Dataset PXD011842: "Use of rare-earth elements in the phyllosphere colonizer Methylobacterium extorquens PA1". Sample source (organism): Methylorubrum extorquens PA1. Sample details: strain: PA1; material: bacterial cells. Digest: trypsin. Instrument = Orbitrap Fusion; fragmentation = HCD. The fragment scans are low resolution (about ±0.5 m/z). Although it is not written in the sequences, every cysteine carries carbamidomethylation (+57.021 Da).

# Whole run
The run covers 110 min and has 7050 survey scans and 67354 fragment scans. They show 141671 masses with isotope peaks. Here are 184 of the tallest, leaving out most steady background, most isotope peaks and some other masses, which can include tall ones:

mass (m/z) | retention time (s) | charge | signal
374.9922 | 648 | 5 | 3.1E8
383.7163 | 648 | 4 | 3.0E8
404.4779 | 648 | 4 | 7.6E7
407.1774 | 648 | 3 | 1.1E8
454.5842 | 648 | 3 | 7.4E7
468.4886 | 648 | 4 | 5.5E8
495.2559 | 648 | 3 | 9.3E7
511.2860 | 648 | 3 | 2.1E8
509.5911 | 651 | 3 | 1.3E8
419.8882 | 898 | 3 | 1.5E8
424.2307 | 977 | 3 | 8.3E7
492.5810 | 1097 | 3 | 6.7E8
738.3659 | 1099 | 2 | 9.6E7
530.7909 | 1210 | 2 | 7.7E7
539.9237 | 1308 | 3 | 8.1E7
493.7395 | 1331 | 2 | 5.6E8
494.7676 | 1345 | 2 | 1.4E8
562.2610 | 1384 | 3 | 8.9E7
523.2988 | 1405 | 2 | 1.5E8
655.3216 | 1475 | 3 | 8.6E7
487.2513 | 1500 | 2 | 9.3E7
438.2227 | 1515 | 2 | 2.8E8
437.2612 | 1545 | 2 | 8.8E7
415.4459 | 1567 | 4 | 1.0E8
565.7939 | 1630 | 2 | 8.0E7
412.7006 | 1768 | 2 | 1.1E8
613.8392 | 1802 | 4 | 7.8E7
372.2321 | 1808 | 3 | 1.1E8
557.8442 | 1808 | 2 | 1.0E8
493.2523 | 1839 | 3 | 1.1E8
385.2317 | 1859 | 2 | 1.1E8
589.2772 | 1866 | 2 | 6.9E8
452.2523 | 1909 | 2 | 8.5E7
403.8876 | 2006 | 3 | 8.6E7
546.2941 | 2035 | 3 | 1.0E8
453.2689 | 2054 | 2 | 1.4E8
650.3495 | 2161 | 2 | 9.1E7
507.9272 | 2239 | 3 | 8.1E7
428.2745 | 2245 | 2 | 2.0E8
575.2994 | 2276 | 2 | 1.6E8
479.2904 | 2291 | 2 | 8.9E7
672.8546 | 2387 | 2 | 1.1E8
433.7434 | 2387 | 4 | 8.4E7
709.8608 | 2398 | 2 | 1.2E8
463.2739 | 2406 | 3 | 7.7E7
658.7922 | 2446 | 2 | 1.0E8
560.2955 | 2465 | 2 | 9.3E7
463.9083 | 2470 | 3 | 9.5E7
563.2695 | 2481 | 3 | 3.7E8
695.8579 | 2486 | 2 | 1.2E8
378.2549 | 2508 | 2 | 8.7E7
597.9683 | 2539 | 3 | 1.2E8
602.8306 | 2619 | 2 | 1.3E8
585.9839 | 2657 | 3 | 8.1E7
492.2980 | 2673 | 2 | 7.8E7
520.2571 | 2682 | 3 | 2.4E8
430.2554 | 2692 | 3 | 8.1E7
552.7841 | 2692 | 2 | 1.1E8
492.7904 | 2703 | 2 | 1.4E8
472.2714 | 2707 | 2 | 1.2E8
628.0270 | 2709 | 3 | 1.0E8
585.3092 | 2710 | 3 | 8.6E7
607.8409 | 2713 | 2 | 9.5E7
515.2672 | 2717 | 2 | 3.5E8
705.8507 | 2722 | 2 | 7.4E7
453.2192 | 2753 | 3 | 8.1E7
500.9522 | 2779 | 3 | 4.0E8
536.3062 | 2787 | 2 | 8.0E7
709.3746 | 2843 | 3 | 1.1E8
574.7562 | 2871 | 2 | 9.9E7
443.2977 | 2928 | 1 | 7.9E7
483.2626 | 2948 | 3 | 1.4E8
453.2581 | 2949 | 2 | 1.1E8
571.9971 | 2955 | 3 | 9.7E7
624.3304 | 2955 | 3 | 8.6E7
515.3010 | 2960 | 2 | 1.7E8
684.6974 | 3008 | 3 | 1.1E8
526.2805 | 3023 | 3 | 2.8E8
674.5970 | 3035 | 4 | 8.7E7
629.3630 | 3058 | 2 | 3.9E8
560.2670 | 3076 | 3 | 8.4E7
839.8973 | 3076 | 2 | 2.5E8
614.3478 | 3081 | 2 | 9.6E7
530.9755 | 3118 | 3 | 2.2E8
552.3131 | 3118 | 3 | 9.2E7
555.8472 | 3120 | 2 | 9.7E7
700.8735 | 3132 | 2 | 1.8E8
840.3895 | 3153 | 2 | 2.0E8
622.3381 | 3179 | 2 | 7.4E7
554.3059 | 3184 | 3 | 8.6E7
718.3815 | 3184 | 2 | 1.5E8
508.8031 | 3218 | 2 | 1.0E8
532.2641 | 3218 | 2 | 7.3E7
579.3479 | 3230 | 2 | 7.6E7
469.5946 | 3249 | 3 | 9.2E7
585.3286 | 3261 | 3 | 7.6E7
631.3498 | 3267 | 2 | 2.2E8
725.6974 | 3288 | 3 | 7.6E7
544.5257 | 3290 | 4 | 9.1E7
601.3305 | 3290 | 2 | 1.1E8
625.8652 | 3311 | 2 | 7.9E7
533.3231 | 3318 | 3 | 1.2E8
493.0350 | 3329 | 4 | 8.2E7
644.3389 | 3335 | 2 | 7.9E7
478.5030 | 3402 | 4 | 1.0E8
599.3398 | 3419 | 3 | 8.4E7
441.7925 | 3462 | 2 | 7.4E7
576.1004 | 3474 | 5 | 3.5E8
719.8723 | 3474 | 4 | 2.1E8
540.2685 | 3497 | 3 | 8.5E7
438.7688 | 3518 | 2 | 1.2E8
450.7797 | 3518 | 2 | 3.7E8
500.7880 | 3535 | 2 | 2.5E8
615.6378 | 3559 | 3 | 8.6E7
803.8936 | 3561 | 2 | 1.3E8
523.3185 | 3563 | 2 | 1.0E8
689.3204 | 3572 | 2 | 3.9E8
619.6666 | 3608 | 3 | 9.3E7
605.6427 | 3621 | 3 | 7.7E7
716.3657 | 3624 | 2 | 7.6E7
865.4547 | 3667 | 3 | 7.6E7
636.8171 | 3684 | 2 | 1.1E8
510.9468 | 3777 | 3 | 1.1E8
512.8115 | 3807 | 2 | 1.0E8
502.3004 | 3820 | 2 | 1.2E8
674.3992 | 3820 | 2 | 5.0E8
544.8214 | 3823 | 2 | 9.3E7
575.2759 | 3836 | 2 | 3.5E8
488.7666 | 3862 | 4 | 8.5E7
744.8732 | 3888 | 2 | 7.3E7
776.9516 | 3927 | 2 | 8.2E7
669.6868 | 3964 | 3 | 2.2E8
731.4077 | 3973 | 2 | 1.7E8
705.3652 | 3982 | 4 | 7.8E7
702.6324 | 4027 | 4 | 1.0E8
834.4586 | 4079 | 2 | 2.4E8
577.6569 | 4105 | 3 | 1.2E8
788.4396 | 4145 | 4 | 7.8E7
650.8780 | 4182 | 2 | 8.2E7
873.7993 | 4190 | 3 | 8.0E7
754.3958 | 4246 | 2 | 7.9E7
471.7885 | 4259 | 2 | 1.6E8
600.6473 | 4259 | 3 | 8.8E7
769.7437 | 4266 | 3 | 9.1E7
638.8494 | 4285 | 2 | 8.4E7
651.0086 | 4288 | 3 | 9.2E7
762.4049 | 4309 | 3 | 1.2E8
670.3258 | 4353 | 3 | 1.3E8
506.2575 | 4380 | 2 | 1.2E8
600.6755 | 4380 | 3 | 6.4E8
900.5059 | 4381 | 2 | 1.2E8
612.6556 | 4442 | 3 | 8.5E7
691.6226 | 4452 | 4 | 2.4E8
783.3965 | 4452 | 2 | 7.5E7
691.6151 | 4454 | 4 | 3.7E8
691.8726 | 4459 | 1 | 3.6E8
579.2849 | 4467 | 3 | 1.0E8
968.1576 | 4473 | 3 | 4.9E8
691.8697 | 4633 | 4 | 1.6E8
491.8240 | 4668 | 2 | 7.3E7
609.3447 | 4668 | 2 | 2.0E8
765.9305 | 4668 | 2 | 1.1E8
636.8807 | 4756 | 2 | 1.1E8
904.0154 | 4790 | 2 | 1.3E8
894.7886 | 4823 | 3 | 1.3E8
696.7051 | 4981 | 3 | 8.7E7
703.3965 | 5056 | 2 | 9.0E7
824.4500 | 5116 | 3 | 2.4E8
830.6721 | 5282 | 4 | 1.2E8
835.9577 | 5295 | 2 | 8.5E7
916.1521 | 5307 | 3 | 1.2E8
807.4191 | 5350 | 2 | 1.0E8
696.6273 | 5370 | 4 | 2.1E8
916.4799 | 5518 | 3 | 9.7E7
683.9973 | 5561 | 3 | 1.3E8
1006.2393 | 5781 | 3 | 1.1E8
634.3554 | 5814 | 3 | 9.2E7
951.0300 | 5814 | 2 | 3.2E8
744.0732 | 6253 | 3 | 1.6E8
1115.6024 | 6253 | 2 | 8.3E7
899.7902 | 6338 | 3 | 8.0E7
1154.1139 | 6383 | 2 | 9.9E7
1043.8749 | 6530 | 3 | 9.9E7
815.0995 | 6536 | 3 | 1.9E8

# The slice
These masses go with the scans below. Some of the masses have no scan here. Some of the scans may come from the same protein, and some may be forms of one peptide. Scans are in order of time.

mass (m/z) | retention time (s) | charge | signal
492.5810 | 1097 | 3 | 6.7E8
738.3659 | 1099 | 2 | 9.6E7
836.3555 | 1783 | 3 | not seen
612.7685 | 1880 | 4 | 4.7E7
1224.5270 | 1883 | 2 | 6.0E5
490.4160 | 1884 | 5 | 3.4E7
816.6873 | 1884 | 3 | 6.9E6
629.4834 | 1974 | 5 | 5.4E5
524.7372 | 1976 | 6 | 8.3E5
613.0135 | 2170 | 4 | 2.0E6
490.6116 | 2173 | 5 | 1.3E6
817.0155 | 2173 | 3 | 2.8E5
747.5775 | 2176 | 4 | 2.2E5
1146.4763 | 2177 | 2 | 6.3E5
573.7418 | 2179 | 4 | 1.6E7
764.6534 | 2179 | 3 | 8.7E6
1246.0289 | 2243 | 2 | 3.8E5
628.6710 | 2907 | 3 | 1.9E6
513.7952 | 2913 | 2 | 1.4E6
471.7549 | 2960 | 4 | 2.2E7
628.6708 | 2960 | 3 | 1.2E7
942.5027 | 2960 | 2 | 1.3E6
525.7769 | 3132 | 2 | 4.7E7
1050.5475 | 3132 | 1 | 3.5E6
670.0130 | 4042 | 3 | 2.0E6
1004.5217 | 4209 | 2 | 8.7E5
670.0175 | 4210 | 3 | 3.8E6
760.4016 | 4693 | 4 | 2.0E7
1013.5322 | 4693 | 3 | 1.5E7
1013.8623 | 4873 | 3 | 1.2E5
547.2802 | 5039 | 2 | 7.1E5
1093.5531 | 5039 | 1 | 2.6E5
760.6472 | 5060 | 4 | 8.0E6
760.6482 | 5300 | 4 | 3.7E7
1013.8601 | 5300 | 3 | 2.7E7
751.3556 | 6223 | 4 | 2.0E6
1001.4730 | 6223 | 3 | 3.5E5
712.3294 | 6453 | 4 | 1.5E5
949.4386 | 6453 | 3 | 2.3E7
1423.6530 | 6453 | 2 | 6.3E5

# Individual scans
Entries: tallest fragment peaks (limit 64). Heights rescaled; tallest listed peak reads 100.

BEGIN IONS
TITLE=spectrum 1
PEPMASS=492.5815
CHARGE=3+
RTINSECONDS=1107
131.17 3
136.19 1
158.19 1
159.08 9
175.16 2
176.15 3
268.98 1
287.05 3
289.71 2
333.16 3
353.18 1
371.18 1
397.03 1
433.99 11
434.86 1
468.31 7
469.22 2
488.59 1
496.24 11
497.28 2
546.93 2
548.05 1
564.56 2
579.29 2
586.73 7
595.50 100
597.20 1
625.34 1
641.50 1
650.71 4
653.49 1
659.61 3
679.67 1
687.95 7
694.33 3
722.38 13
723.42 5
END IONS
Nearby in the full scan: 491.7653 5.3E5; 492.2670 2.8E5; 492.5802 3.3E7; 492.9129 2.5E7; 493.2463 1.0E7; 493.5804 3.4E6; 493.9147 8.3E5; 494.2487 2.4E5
Ranked matches:
1. TGQPVRDPEYGTR, probability 0.99
What each peak is:
mz,ion
595.50,y10^2
722.38,y6
433.99,y11-H2O^3
496.24,y4
159.08,b2
687.95,y12^2
723.42,y6 isotope
659.61,y11^2
287.05,b3
131.17,a2
333.16,y3

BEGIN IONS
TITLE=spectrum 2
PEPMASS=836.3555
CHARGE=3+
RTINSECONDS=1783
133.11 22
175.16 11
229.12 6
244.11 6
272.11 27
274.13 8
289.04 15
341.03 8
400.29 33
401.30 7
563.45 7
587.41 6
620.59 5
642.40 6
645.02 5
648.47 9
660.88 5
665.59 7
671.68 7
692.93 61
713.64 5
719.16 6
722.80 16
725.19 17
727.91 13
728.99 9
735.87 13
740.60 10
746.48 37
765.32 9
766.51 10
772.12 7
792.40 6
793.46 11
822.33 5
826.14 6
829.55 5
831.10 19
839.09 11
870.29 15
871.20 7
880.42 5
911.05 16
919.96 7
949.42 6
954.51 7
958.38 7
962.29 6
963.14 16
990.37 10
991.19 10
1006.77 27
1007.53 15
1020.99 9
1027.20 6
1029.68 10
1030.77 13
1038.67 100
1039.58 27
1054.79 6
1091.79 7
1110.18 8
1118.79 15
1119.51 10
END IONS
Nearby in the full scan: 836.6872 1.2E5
Ranked matches:
1. (carb)-DICPSAM(ox)GYHNQGHDSYDPKR, probability 0.35
2. other, probability 0.65
What each peak is:
mz,ion
1038.67,y18^2
692.93,y18^3
400.29,y3
272.11,b2
911.05,y15^2
1118.79,y19^2
735.87,b19^3
175.16,y1
990.37,y17^2
1029.68,y18-H2O^2
765.32,y6
401.30,y3 isotope
587.41,b10-H2O^2
244.11,a2
880.42,y7

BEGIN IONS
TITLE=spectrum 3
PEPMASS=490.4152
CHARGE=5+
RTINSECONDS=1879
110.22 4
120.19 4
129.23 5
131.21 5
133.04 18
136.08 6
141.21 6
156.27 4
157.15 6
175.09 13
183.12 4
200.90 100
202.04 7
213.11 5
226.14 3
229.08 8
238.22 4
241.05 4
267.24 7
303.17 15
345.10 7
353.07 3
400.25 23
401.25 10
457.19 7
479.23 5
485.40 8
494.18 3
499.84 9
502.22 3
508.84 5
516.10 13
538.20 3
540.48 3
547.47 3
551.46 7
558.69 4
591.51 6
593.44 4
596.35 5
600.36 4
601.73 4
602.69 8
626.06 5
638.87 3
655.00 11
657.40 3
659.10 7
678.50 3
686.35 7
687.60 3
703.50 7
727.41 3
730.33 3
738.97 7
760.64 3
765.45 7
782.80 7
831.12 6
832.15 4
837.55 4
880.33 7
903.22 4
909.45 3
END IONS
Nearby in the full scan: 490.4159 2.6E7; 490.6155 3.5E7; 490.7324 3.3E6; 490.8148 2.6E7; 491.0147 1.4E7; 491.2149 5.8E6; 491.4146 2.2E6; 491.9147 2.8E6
Ranked matches:
1. DICPSAMGYHNQGHDSYDPKR, probability 0.99
What each peak is:
mz,ion
200.90,y3^2 or a2
400.25,y3
303.17,y2
175.09,y1
655.00,y17^3
602.69,y15^3
229.08,b2
765.45,y6
880.33,y7
136.08,immonium Y
601.73,y10^2
727.41,y12^2

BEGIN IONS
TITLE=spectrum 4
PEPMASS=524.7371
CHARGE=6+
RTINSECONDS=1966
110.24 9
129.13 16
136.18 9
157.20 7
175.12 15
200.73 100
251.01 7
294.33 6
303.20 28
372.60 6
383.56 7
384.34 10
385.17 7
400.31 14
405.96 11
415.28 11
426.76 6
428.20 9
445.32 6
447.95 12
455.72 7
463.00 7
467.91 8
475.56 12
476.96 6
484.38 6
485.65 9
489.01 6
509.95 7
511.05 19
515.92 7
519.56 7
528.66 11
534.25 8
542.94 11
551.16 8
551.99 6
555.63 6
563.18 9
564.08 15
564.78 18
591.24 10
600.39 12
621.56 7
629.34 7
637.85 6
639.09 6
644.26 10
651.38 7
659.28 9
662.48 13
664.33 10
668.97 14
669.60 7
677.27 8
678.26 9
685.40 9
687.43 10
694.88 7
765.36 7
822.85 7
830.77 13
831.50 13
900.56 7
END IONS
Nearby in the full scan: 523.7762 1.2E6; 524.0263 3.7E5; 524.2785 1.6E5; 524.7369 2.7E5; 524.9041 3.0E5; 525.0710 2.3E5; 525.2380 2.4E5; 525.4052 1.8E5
Compared with scan 3, this peptide measures about 695.34 Da heavier. The peaks in common include scan 3's y1, y2, y3 and y6.
Ranked matches:
1. MDHLAKDICPSAMGYHNQGHDSYDPKR, probability 0.99
What each peak is:
mz,ion
200.73,y3^2
303.20,y2
175.12,y1
400.31,y3
542.94,b9^2
384.34,b3
591.24,b10^2
687.43,y18^3
678.26,y5
136.18,immonium Y
110.24,immonium H
157.20,y1-H2O
765.36,y6
463.00,b8^2

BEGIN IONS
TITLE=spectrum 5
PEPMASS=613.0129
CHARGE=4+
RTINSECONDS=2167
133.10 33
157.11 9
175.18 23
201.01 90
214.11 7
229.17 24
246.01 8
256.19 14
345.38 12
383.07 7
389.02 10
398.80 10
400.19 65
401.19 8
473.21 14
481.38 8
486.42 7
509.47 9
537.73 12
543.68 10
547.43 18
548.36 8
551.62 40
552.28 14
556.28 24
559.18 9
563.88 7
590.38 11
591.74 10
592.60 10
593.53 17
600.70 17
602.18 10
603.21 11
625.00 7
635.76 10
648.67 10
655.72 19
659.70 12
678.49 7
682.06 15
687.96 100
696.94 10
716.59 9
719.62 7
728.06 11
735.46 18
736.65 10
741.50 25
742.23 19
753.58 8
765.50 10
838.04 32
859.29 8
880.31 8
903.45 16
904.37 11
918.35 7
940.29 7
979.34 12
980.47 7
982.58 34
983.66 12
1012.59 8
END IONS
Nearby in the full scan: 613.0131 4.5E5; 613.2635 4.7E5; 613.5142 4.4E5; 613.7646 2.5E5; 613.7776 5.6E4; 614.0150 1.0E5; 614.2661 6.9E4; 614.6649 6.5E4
Compared with scan 3, the neutral mass is about 0.98 Da heavier. Recurring here: scan 3's b2, y1, y3, y6, y7 and y10^2.
Ranked matches:
1. DICPSAMGYHN(deam)QGHDSYDPKR, probability 0.55
2. DICPSAMGYHNQ(deam)GHDSYDPKR, probability 0.45
Localization is not certain.
What each peak is (top candidate):
mz,ion
687.96,y18^3
201.01,a2 or y3^2
400.19,y3
982.58,y17^2
838.04,y14^2
229.17,b2
175.18,y1
903.45,y15^2
659.70,y11^2
728.06,y12^2
765.50,y6
602.18,y10^2
389.02,b3
509.47,y8^2
716.59,b19^3 or b13^2
157.11,y1-H2O
559.18,y14^3
880.31,y7
401.19,y3 isotope
678.49,y5
486.42,b4

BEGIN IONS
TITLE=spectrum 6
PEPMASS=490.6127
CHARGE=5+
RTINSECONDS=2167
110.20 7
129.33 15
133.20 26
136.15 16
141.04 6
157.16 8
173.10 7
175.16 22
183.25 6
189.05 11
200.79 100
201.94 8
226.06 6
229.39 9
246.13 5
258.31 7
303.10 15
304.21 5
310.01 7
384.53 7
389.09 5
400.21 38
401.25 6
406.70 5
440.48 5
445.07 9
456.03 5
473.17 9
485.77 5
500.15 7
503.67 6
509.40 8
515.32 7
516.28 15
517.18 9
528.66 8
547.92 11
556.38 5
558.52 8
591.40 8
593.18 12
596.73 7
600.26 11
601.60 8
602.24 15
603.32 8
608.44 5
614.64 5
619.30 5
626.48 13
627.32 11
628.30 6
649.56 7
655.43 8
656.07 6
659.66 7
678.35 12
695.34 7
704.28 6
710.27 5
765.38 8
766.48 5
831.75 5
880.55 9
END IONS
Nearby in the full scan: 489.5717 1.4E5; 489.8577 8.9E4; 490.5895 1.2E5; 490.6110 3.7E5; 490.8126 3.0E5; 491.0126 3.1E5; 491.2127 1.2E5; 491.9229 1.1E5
Ranked matches:
1. DICPSAMGYHNQ(deam)GHDSYDPKR, probability 0.45
2. DICPSAMGYHN(deam)QGHDSYDPKR, probability 0.45
Localization is not certain.
What each peak is (top candidate):
mz,ion
200.79,y3^2
400.21,y3
175.16,y1
136.15,immonium Y
602.24,y10^2
303.10,y2
626.48,y16^3
678.35,y5
880.55,y7
765.38,y6
655.43,y17^3
515.32,y4
110.20,immonium H
401.25,y3 isotope
766.48,y6 isotope
389.09,b3

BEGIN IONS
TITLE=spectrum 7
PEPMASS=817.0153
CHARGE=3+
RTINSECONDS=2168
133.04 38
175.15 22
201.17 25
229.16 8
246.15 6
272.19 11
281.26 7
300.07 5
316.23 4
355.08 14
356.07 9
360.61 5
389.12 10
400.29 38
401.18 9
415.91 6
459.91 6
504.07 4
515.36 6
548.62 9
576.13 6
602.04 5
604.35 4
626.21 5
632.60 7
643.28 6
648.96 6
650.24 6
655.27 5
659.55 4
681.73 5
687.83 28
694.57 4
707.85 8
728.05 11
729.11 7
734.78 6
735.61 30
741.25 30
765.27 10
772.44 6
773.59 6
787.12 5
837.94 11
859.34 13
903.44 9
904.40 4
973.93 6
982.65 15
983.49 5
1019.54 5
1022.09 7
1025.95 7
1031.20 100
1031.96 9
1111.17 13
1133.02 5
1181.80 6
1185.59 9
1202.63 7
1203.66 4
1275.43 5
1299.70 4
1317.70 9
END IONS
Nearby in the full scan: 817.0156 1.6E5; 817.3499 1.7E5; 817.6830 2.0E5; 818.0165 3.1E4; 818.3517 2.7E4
Compared with scan 3, this peptide measures about 0.98 Da heavier. Shared peaks include that scan's b2, y1, y3, y6 and y10^2.
Ranked matches:
1. DICPSAMGYHN(deam)QGHDSYDPKR, probability 0.85
2. DICPSAMGYHNQ(deam)GHDSYDPKR, probability 0.10
Localization is not certain.
What each peak is (top candidate):
mz,ion
1031.20,y18^2
400.29,y3
741.25,y19^3
687.83,y18^3
201.17,a2
175.15,y1
982.65,y17^2
1111.17,y19^2
837.94,y14^2
728.05,y12^2
765.27,y6
389.12,b3
903.44,y15^2
1317.70,y11
1185.59,y10-NH3
401.18,y3 isotope
229.16,b2
707.85,b13-H2O^2
1022.09,y18-H2O^2
1202.63,y10
515.36,y4
602.04,y10^2
1203.66,y10 isotope
659.55,y11^2

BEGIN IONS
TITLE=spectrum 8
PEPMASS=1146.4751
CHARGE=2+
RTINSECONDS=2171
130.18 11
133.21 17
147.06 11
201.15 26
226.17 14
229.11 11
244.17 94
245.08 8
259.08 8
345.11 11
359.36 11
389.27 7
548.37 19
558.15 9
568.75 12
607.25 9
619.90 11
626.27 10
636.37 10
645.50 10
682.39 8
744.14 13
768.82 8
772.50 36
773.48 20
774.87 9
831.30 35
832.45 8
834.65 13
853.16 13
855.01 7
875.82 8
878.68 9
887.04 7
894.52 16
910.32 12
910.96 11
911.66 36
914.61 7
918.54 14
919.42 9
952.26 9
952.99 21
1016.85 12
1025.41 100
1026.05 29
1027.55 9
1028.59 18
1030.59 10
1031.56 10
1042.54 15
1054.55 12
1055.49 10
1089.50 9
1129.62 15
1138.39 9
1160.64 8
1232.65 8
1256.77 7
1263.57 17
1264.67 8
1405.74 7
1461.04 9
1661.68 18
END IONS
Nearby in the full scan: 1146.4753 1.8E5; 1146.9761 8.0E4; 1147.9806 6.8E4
Compared with scan 3, the neutral mass is about 156.10 Da lighter. Shared peaks include scan 3's b2. Shifted by that mass: scan 3's y2 to 147.06 (y1 here), y3 to 244.17 (y2 here).
Ranked matches:
1. DICPSAMGYHNQGHDSYDPK, probability 0.90
What each peak is:
mz,ion
244.17,y2
201.15,a2
918.54,y8
226.17,y2-H2O
359.36,y3
130.18,y1-NH3
229.11,b2
147.06,y1
626.27,b6-H2O
919.42,y8 isotope
1160.64,y10
389.27,b3

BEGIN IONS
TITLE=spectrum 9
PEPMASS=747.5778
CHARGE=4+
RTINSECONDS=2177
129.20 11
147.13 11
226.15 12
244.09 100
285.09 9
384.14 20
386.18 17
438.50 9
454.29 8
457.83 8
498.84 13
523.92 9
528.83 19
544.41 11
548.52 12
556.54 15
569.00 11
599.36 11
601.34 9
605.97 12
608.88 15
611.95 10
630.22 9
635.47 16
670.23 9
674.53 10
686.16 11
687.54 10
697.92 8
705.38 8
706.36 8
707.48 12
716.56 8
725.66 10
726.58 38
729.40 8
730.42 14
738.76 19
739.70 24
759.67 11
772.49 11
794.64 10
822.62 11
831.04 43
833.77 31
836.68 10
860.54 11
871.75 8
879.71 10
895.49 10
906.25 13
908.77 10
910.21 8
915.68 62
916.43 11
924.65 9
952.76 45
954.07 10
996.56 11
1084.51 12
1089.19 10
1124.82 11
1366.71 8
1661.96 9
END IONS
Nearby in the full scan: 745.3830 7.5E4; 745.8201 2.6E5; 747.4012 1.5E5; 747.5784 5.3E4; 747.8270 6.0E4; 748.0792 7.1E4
Against scan 4, this peptide measures about 156.10 Da lighter. The peaks in common include that scan's b3. Shifted by that mass: that scan's y2 to 147.13 (y1 here), y3 to 244.09 (y2 here).
Ranked matches:
1. MDHLAKDICPSAMGYHNQGHDSYDPK, probability 0.99
What each peak is:
mz,ion
244.09,y2
915.68,b24^3
952.76,y17^2 or y25^3
831.04,y22^3
726.58,y19^3
384.14,b3
226.15,y2-H2O
1084.51,b9
759.67,y13^2
147.13,y1
860.54,y15^2
1089.19,y19^2
285.09,b5^2
670.23,b12^2
523.92,y9^2

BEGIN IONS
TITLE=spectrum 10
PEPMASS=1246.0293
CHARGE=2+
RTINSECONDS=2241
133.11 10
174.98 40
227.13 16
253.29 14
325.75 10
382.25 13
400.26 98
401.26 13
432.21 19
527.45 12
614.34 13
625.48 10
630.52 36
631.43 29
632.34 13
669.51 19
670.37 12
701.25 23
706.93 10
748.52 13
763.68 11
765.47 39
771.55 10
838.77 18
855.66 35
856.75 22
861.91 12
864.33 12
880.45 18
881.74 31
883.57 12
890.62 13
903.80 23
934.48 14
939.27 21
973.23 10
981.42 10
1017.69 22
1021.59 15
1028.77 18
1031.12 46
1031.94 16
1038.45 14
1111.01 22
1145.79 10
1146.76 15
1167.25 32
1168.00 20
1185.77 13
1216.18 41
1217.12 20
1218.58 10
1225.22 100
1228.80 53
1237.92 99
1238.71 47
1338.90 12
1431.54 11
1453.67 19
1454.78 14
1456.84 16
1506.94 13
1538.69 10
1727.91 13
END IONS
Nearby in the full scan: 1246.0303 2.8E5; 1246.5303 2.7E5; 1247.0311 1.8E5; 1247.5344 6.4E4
Ranked matches: unassigned

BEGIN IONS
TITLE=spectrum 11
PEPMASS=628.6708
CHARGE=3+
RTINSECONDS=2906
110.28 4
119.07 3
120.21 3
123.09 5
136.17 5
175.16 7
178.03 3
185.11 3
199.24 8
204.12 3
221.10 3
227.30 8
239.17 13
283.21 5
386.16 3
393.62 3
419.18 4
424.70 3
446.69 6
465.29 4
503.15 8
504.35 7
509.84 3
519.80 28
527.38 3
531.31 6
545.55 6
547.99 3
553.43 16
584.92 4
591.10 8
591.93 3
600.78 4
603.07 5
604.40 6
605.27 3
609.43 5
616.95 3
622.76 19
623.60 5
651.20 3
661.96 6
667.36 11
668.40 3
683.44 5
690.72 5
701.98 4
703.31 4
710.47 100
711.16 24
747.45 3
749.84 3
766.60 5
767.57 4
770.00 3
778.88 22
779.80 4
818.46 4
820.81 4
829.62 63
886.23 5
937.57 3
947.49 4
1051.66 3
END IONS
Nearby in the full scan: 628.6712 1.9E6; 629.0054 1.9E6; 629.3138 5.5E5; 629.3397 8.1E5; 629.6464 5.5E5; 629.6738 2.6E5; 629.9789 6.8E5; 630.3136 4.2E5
Ranked matches:
1. LLTHPDRN(deam)GIVYTLDR, probability 0.70
2. other, probability 0.30
What each peak is:
mz,ion
710.47,y12^2
829.62,y14^2
519.80,y13^3
778.88,y13^2
622.76,precursor-H2O^3
553.43,y14^3
667.36,y5
199.24,a2
591.10,y15^3
227.30,b2
175.16,y1
604.40,y10^2
661.96,y11^2
766.60,y6
136.17,immonium Y
609.43,b11^2
110.28,immonium H
465.29,b4
668.40,y5 isotope
1051.66,y9

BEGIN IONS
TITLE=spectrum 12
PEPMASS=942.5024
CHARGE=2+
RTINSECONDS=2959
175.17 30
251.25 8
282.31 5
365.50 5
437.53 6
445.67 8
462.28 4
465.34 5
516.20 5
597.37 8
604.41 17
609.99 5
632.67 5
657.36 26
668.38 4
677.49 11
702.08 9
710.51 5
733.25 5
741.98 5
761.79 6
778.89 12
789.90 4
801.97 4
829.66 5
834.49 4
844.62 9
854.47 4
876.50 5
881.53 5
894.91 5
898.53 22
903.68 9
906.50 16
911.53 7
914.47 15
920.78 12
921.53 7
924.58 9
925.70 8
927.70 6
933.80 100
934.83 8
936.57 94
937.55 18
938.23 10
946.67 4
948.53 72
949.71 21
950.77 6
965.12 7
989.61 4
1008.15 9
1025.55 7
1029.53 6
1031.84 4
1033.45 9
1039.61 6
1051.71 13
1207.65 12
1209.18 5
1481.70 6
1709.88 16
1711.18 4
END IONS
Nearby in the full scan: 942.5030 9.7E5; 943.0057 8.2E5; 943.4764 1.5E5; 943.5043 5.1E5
Ranked matches:
1. LLTHPDRN(deam)GIVYTLDR, probability 0.90
What each peak is:
mz,ion
933.80,precursor-H2O^2
936.57,y8
948.53,b8
175.17,y1
949.71,b8 isotope
937.55,y8 isotope
604.41,y10^2
1709.88,b15
1051.71,y9
1207.65,y10
778.89,y13^2
677.49,b6
1481.70,b13
465.34,b4
710.51,y12^2
829.66,y14^2

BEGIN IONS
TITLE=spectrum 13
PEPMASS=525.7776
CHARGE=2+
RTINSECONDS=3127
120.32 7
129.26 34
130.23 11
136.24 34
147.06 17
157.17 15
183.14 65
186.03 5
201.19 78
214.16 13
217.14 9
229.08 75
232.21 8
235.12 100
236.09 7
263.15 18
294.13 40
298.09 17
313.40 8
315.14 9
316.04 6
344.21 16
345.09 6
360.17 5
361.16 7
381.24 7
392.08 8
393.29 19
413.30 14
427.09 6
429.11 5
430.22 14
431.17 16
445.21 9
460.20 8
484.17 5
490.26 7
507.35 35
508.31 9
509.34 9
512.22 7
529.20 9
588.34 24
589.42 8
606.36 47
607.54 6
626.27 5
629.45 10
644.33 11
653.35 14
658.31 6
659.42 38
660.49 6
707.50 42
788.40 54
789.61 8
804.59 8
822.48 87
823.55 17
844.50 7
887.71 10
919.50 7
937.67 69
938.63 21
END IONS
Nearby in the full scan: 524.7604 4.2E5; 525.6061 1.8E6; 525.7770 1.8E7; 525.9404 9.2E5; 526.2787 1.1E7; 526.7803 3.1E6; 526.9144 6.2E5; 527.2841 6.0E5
Ranked matches:
1. LDDTVNVFK, probability 0.99
What each peak is:
mz,ion
822.48,y7
201.19,a2
229.08,b2
937.67,y8
606.36,y5
707.50,y6
294.13,y2
507.35,y4
938.63,y8 isotope
393.29,y3
823.55,y7 isotope
147.06,y1
344.21,b3
445.21,b4
508.31,y4 isotope
804.59,y7-H2O
490.26,y4-NH3
919.50,y8-H2O
658.31,b6
607.54,y5 isotope

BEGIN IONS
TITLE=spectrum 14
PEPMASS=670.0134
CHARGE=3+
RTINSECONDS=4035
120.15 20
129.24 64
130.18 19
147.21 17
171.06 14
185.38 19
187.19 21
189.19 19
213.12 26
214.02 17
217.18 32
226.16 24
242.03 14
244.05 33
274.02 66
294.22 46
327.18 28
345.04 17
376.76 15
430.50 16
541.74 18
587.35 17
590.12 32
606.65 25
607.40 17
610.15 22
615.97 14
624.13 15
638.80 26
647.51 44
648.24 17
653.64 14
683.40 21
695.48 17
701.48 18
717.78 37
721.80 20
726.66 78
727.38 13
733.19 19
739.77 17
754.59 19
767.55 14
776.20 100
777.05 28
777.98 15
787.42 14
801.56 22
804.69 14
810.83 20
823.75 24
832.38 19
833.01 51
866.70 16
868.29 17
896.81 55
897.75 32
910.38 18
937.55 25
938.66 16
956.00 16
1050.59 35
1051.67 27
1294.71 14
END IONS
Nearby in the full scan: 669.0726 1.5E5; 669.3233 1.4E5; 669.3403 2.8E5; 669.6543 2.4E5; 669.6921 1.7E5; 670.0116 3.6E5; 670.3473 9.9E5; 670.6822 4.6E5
Ranked matches:
1. TDGALVSANKLDDTVN(deam)VFK, probability 0.70
2. TDGALVSAN(deam)KLDDTVNVFK, probability 0.25
Localization is not certain.
What each peak is (top candidate):
mz,ion
776.20,y14^2
726.66,y13^2
274.02,b3
129.24,y1-H2O
896.81,y17^2
294.22,y2
647.51,y11^2
217.18,b2
590.12,y10^2
327.18,b4-H2O
120.15,immonium F
189.19,a2
832.38,y15^2
701.48,b14^2
345.04,b4
868.29,y16^2
147.21,y1

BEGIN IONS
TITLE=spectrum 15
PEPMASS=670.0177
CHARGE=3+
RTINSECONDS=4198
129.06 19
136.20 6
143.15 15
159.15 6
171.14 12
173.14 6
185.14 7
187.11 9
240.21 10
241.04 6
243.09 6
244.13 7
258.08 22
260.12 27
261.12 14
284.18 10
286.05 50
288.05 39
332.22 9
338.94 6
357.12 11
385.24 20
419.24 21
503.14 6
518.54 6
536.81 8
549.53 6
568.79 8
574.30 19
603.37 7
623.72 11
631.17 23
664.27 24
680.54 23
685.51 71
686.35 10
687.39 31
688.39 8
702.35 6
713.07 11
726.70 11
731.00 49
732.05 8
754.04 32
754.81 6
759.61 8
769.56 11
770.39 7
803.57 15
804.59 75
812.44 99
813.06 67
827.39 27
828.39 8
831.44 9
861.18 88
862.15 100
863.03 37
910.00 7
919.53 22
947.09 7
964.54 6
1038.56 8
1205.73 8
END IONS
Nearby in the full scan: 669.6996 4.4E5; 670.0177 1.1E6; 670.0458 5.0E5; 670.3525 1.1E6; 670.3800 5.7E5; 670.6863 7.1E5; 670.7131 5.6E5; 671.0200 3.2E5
Ranked matches:
1. N(deam)GIVYTLDRTDGALVSANK, probability 0.98
What each peak is:
mz,ion
862.15,y16^2
812.44,y15^2
286.05,b3
731.00,y14^2
664.27,precursor-H2O^3
631.17,y6 or b6-H2O
680.54,y13^2 or b13-H2O^2
258.08,a3
419.24,y4
385.24,b4
129.06,y1-H2O
803.57,y15-H2O^2
623.72,y12^2
357.12,a4
332.22,y3
759.61,y8
947.09,y18^2
244.13,y2-NH3
702.35,y7
173.14,b2
136.20,immonium Y
243.09,y2-H2O

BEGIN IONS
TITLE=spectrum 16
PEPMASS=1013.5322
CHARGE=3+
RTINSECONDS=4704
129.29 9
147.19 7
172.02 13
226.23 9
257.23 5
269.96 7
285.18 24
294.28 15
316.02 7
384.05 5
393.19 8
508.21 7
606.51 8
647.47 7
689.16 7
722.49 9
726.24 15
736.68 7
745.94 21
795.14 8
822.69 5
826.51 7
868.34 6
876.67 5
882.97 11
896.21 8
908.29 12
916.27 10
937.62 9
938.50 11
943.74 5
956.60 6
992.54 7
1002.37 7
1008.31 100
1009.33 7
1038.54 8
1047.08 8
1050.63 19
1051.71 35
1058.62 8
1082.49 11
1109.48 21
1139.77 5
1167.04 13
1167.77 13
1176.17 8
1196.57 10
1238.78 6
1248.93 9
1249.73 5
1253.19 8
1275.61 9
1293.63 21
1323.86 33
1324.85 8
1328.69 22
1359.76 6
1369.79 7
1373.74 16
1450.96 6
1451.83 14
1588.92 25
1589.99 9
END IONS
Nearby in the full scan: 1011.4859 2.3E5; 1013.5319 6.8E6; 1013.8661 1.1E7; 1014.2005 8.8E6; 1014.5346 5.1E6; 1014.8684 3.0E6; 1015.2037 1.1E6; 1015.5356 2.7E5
Relative to scan 13, this peptide measures about 1988.03 Da heavier. The peaks in common include scan 13's y1, y2, y3, y5, y7 and y8.
Ranked matches:
1. NGIVYTLDRTDGALVSANKLDDTVNVFK, probability 0.99
What each peak is:
mz,ion
1051.71,b20^2
1323.86,b25^2
1588.92,b15
285.18,b3
1109.48,b21^2
1050.63,y9
294.28,y2
726.24,y13^2
1167.04,b22^2
172.02,b2
1082.49,y20^2
882.97,b25^3
916.27,b26^3
1196.57,y22^2
1589.99,b15 isotope
937.62,y8
795.14,b15^2
606.51,y5
393.19,y3
896.21,y17^2
689.16,b13^2
147.19,y1
736.68,b14-H2O^2
956.60,y26^3
1450.96,y13
1359.76,b13-NH3
876.67,b8
257.23,a3
1139.77,y21^2
822.69,y7

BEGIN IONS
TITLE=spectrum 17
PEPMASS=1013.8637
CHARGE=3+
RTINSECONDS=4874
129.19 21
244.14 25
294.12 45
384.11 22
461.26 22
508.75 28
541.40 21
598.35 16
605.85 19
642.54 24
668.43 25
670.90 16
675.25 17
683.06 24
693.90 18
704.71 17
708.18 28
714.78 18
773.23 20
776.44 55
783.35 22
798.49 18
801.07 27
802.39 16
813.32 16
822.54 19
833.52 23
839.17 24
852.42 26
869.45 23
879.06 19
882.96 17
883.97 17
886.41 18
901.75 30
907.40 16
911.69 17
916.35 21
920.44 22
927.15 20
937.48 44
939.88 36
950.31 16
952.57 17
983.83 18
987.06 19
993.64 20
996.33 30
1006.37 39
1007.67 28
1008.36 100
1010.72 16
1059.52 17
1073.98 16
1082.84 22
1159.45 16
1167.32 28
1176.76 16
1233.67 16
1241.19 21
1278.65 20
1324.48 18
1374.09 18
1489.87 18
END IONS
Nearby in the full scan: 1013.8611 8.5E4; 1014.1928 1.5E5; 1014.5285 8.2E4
Ranked matches: unidentified

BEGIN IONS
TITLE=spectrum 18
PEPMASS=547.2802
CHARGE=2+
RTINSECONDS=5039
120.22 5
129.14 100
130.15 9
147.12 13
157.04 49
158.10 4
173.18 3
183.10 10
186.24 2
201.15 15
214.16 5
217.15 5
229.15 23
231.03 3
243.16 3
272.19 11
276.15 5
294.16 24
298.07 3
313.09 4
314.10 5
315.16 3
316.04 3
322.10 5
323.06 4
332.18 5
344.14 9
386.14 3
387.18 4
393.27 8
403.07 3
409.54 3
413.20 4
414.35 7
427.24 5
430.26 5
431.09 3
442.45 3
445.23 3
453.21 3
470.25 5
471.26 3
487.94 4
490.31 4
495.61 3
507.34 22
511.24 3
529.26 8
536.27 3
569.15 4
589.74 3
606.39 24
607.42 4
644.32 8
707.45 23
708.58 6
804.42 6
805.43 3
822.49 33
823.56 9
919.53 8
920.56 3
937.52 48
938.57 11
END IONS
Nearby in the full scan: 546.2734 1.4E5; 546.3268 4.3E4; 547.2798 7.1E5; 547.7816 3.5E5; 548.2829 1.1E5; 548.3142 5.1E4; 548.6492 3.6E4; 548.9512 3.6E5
Compared with scan 13, the neutral mass is about 43.01 Da heavier. The peaks in common include scan 13's y1, y2, y3, y4, y5, y6, y7 and y8. Moved by the same mass: scan 13's b2 to 272.19, b3 to 387.18.
Ranked matches:
1. (carb)-LDDTVNVFK, probability 0.85
2. other, probability 0.15
What each peak is:
mz,ion
129.14,a1
157.04,b1
937.52,y8
822.49,y7
606.39,y5
294.16,y2
707.45,y6
507.34,y4
147.12,y1
272.19,b2
938.57,y8 isotope
823.56,y7 isotope
393.27,y3
708.58,y6 isotope
804.42,y7-H2O
276.15,y2-H2O
120.22,immonium F
470.25,b4-H2O
387.18,b3
490.31,y4-NH3
607.42,y5 isotope

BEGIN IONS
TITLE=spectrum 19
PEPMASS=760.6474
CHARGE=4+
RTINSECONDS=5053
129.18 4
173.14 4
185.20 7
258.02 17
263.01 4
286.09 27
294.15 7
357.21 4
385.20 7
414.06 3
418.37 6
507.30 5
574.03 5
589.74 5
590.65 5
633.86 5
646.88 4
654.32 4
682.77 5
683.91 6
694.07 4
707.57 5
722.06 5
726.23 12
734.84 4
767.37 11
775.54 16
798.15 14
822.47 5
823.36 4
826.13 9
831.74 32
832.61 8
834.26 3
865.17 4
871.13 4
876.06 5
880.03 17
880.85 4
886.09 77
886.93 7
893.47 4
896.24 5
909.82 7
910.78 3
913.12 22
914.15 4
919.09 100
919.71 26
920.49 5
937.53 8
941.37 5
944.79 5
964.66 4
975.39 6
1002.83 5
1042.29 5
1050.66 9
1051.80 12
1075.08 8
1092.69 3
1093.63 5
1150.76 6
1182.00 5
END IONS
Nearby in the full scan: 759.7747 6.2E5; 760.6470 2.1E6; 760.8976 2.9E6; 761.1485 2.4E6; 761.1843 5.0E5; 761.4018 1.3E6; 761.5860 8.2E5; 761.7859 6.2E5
Relative to scan 16, this peptide measures about 0.99 Da heavier. Recurring here: that scan's b20^2, y2, y7, y8, y9 and y13^2.
Ranked matches:
1. N(deam)GIVYTLDRTDGALVSANKLDDTVNVFK, probability 0.98
What each peak is:
mz,ion
919.09,y25^3
886.09,y24^3
831.74,y23^3 or y15^2
286.09,b3
913.12,y25-H2O^3 or y25-NH3^3
258.02,a3
775.54,y14^2
798.15,y22^3
1051.80,b20^2
726.23,y13^2
1050.66,y9
937.53,y8
385.20,b4
294.15,y2
822.47,y7
507.30,y4
646.88,y11^2
357.21,a4
129.18,y1-H2O
173.14,b2

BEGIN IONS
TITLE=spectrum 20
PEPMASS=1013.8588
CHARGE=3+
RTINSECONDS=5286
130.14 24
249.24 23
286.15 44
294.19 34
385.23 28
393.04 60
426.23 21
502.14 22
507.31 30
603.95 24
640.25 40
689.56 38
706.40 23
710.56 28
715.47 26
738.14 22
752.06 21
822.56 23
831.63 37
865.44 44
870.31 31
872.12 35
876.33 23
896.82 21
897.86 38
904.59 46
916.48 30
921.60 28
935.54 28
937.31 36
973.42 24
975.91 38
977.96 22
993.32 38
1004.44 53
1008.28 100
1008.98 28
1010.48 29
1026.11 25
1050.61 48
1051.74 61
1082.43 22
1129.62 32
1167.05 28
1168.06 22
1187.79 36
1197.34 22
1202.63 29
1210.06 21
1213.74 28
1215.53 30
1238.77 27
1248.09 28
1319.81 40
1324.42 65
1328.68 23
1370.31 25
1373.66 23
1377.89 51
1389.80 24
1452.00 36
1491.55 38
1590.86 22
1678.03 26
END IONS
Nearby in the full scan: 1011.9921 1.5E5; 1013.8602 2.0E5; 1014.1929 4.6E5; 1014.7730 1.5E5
The same neutral mass as scan 19, at another charge, but 4 min later. Recurring here: that scan's b3, b4, y2, y4, y7, y8 and y9.
Ranked matches:
1. N(deam)GIVYTLDRTDGALVSANKLDDTVNVFK, probability 0.85
2. other, probability 0.15
What each peak is:
mz,ion
1008.28,precursor-H2O^3
1324.42,b25^2
393.04,y3
1004.44,y19^2
1377.89,y25^2
1050.61,y9
865.44,b17-H2O^2
286.15,b3
975.91,y27^3
689.56,b13^2
831.63,y23^3 or y15^2
937.31,y8
294.19,y2
916.48,b26^3
507.31,y4
385.23,b4
1167.05,b22^2
130.14,y1-NH3
1373.66,b26^2
822.56,y7
1328.68,y24^2
1082.43,y20^2

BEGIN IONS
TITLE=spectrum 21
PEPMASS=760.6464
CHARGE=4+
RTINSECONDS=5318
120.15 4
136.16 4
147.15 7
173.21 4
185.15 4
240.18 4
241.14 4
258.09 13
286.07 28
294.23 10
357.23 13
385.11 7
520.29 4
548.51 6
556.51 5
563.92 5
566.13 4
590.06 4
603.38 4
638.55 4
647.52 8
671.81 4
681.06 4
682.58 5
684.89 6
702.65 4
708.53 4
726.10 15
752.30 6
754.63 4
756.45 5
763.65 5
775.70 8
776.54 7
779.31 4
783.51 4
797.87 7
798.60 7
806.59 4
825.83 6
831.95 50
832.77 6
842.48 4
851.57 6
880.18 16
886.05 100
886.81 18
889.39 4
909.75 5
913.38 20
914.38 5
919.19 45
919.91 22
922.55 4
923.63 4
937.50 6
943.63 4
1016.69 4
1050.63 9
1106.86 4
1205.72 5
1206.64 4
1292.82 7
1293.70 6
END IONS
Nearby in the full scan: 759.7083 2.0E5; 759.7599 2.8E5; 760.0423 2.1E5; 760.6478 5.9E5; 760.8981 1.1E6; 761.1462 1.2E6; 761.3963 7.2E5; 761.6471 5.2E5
The same neutral mass as scan 20, in a different charge state. Recurring here: that scan's b3, b4, y2, y8 and y9.
Ranked matches:
1. N(deam)GIVYTLDRTDGALVSANKLDDTVNVFK, probability 0.80
2. other, probability 0.20
What each peak is:
mz,ion
886.05,y24^3
831.95,y15^2
919.19,y25^3
286.07,b3
880.18,y24-H2O^3 or y24-NH3^3
726.10,y13^2
357.23,a4
258.09,a3
294.23,y2
1050.63,y9
775.70,y14^2
1292.82,y11
147.15,y1
385.11,b4
1293.70,y11 isotope
937.50,y8
136.16,immonium Y
173.21,b2
120.15,immonium F

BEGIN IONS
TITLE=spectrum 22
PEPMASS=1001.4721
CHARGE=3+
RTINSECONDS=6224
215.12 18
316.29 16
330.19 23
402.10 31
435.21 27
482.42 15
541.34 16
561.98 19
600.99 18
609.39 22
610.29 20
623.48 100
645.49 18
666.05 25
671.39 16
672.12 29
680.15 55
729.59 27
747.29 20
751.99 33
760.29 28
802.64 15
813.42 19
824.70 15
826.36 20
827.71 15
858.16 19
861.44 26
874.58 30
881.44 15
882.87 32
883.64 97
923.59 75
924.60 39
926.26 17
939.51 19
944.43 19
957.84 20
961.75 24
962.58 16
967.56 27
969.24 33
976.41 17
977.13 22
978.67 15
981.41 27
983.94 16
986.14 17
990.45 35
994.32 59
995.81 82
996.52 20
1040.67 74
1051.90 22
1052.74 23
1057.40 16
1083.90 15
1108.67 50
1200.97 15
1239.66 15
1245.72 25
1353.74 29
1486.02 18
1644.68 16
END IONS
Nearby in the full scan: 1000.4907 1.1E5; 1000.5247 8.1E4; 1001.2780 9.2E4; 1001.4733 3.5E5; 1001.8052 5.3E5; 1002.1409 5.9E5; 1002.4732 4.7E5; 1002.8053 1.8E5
Ranked matches:
1. RELFFMGINHICMDWEPFMLPYR, probability 0.99
What each peak is:
mz,ion
623.48,b10^2
995.81,precursor-H2O^3
923.59,y7
1040.67,b16^2
680.15,b11^2
1108.67,b9
924.60,y7 isotope
882.87,b14^2
1353.74,y10
760.29,b12^2
435.21,y3
1245.72,b10
1052.74,y8 or y16-H2O^2
1644.68,y12
881.44,b7

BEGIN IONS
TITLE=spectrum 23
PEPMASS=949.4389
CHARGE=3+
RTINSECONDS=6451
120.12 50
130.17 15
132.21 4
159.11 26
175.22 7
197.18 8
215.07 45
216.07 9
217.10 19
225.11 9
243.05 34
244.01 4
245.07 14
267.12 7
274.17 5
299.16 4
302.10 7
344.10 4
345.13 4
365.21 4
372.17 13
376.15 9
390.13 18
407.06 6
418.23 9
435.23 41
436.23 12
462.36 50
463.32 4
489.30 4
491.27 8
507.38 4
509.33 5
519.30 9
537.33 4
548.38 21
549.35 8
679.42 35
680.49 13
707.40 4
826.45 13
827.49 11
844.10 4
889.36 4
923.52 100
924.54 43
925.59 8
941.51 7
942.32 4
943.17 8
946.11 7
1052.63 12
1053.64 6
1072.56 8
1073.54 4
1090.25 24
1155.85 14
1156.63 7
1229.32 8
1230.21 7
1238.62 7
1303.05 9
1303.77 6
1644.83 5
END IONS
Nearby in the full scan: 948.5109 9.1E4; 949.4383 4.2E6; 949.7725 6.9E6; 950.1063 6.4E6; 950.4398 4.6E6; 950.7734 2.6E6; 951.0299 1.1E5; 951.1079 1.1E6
Compared with scan 22, the neutral mass is about 156.10 Da lighter. Recurring here: that scan's y3, y7 and y12.
Ranked matches:
1. ELFFMGINHICMDWEPFMLPYR, probability 0.99
What each peak is:
mz,ion
923.52,y7
120.12,immonium F
462.36,y7^2
215.07,a2
924.54,y7 isotope
435.23,y3
679.42,y5
243.05,b2
159.11,immonium W
1090.25,y17^2
548.38,y4
390.13,b3
1155.85,y18^2
372.17,b3-H2O
680.49,y5 isotope
826.45,y6
1052.63,y8
436.23,y3 isotope
519.30,b4-H2O
1303.05,y20^2
418.23,y3-NH3
225.11,b2-H2O
1229.32,y19^2
1072.56,b9-NH3
549.35,y4 isotope
1238.62,y9
175.22,y1
1053.64,y8 isotope
509.33,a4
1644.83,y12
537.33,b4
1073.54,b9-NH3 isotope
707.40,b6-H2O

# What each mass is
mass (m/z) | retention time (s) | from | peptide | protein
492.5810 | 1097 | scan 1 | TGQPVRDPEYGTR | mxaF
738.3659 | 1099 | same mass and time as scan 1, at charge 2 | TGQPVRDPEYGTR | mxaF
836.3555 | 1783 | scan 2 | (carb)-DICPSAM(ox)GYHNQGHDSYDPKR (only a guess) | mxaF, if the peptide is right
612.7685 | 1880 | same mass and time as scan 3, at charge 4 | DICPSAMGYHNQGHDSYDPKR | mxaF
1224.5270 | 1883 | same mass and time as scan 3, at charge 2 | DICPSAMGYHNQGHDSYDPKR | mxaF
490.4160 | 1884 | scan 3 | DICPSAMGYHNQGHDSYDPKR | mxaF
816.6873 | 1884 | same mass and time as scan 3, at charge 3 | DICPSAMGYHNQGHDSYDPKR | mxaF
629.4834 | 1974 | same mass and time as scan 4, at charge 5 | MDHLAKDICPSAMGYHNQGHDSYDPKR | mxaF
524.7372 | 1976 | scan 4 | MDHLAKDICPSAMGYHNQGHDSYDPKR | mxaF
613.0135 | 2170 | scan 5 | DICPSAMGYHN(deam)QGHDSYDPKR (site uncertain) | mxaF
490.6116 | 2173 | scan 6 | DICPSAMGYHNQ(deam)GHDSYDPKR (site uncertain) | mxaF
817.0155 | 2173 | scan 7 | DICPSAMGYHN(deam)QGHDSYDPKR (site uncertain) | mxaF
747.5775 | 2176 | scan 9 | MDHLAKDICPSAMGYHNQGHDSYDPK | mxaF
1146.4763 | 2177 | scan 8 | DICPSAMGYHNQGHDSYDPK | mxaF
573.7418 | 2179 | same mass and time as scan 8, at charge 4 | DICPSAMGYHNQGHDSYDPK | mxaF
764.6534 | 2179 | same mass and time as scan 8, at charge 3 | DICPSAMGYHNQGHDSYDPK | mxaF
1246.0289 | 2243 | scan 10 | unknown | -
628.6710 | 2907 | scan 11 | LLTHPDRN(deam)GIVYTLDR (uncertain) | mxaF, if the peptide is right
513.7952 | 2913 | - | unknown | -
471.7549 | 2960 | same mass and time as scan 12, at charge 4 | LLTHPDRN(deam)GIVYTLDR | mxaF
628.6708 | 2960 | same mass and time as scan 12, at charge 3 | LLTHPDRN(deam)GIVYTLDR | mxaF
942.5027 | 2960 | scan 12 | LLTHPDRN(deam)GIVYTLDR | mxaF
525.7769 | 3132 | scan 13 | LDDTVNVFK | mxaF
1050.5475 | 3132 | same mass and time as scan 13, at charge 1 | LDDTVNVFK | mxaF
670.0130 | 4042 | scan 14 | TDGALVSANKLDDTVN(deam)VFK (site uncertain) | mxaF
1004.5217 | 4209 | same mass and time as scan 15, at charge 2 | N(deam)GIVYTLDRTDGALVSANK | mxaF
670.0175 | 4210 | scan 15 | N(deam)GIVYTLDRTDGALVSANK | mxaF
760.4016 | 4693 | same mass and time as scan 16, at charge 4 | NGIVYTLDRTDGALVSANKLDDTVNVFK | mxaF
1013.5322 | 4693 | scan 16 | NGIVYTLDRTDGALVSANKLDDTVNVFK | mxaF
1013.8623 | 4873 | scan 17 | unknown | -
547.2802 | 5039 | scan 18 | (carb)-LDDTVNVFK | mxaF
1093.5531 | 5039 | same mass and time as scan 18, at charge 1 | (carb)-LDDTVNVFK | mxaF
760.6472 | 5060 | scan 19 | N(deam)GIVYTLDRTDGALVSANKLDDTVNVFK | mxaF
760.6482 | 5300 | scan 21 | N(deam)GIVYTLDRTDGALVSANKLDDTVNVFK (uncertain) | mxaF, if the peptide is right
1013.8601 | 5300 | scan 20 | N(deam)GIVYTLDRTDGALVSANKLDDTVNVFK | mxaF
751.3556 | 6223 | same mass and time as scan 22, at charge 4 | RELFFMGINHICMDWEPFMLPYR | mxaF
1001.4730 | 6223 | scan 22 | RELFFMGINHICMDWEPFMLPYR | mxaF
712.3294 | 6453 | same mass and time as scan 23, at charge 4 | ELFFMGINHICMDWEPFMLPYR | mxaF
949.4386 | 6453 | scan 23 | ELFFMGINHICMDWEPFMLPYR | mxaF
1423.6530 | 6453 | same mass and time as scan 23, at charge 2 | ELFFMGINHICMDWEPFMLPYR | mxaF

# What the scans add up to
- Scans 1, 3, 4, 5, 6, 7, 8, 9, 12, 13, 14, 15, 16, 18, 19, 20, 22 and 23: 12 peptides of Methanol dehydrogenase, alpha subunit (mxaF, A0A1P8QPB7, Methylorubrum extorquens). These scans cover residues 352-386 and 392-453 of its 626 residues. Scans 2, 11 and 21 may belong here too.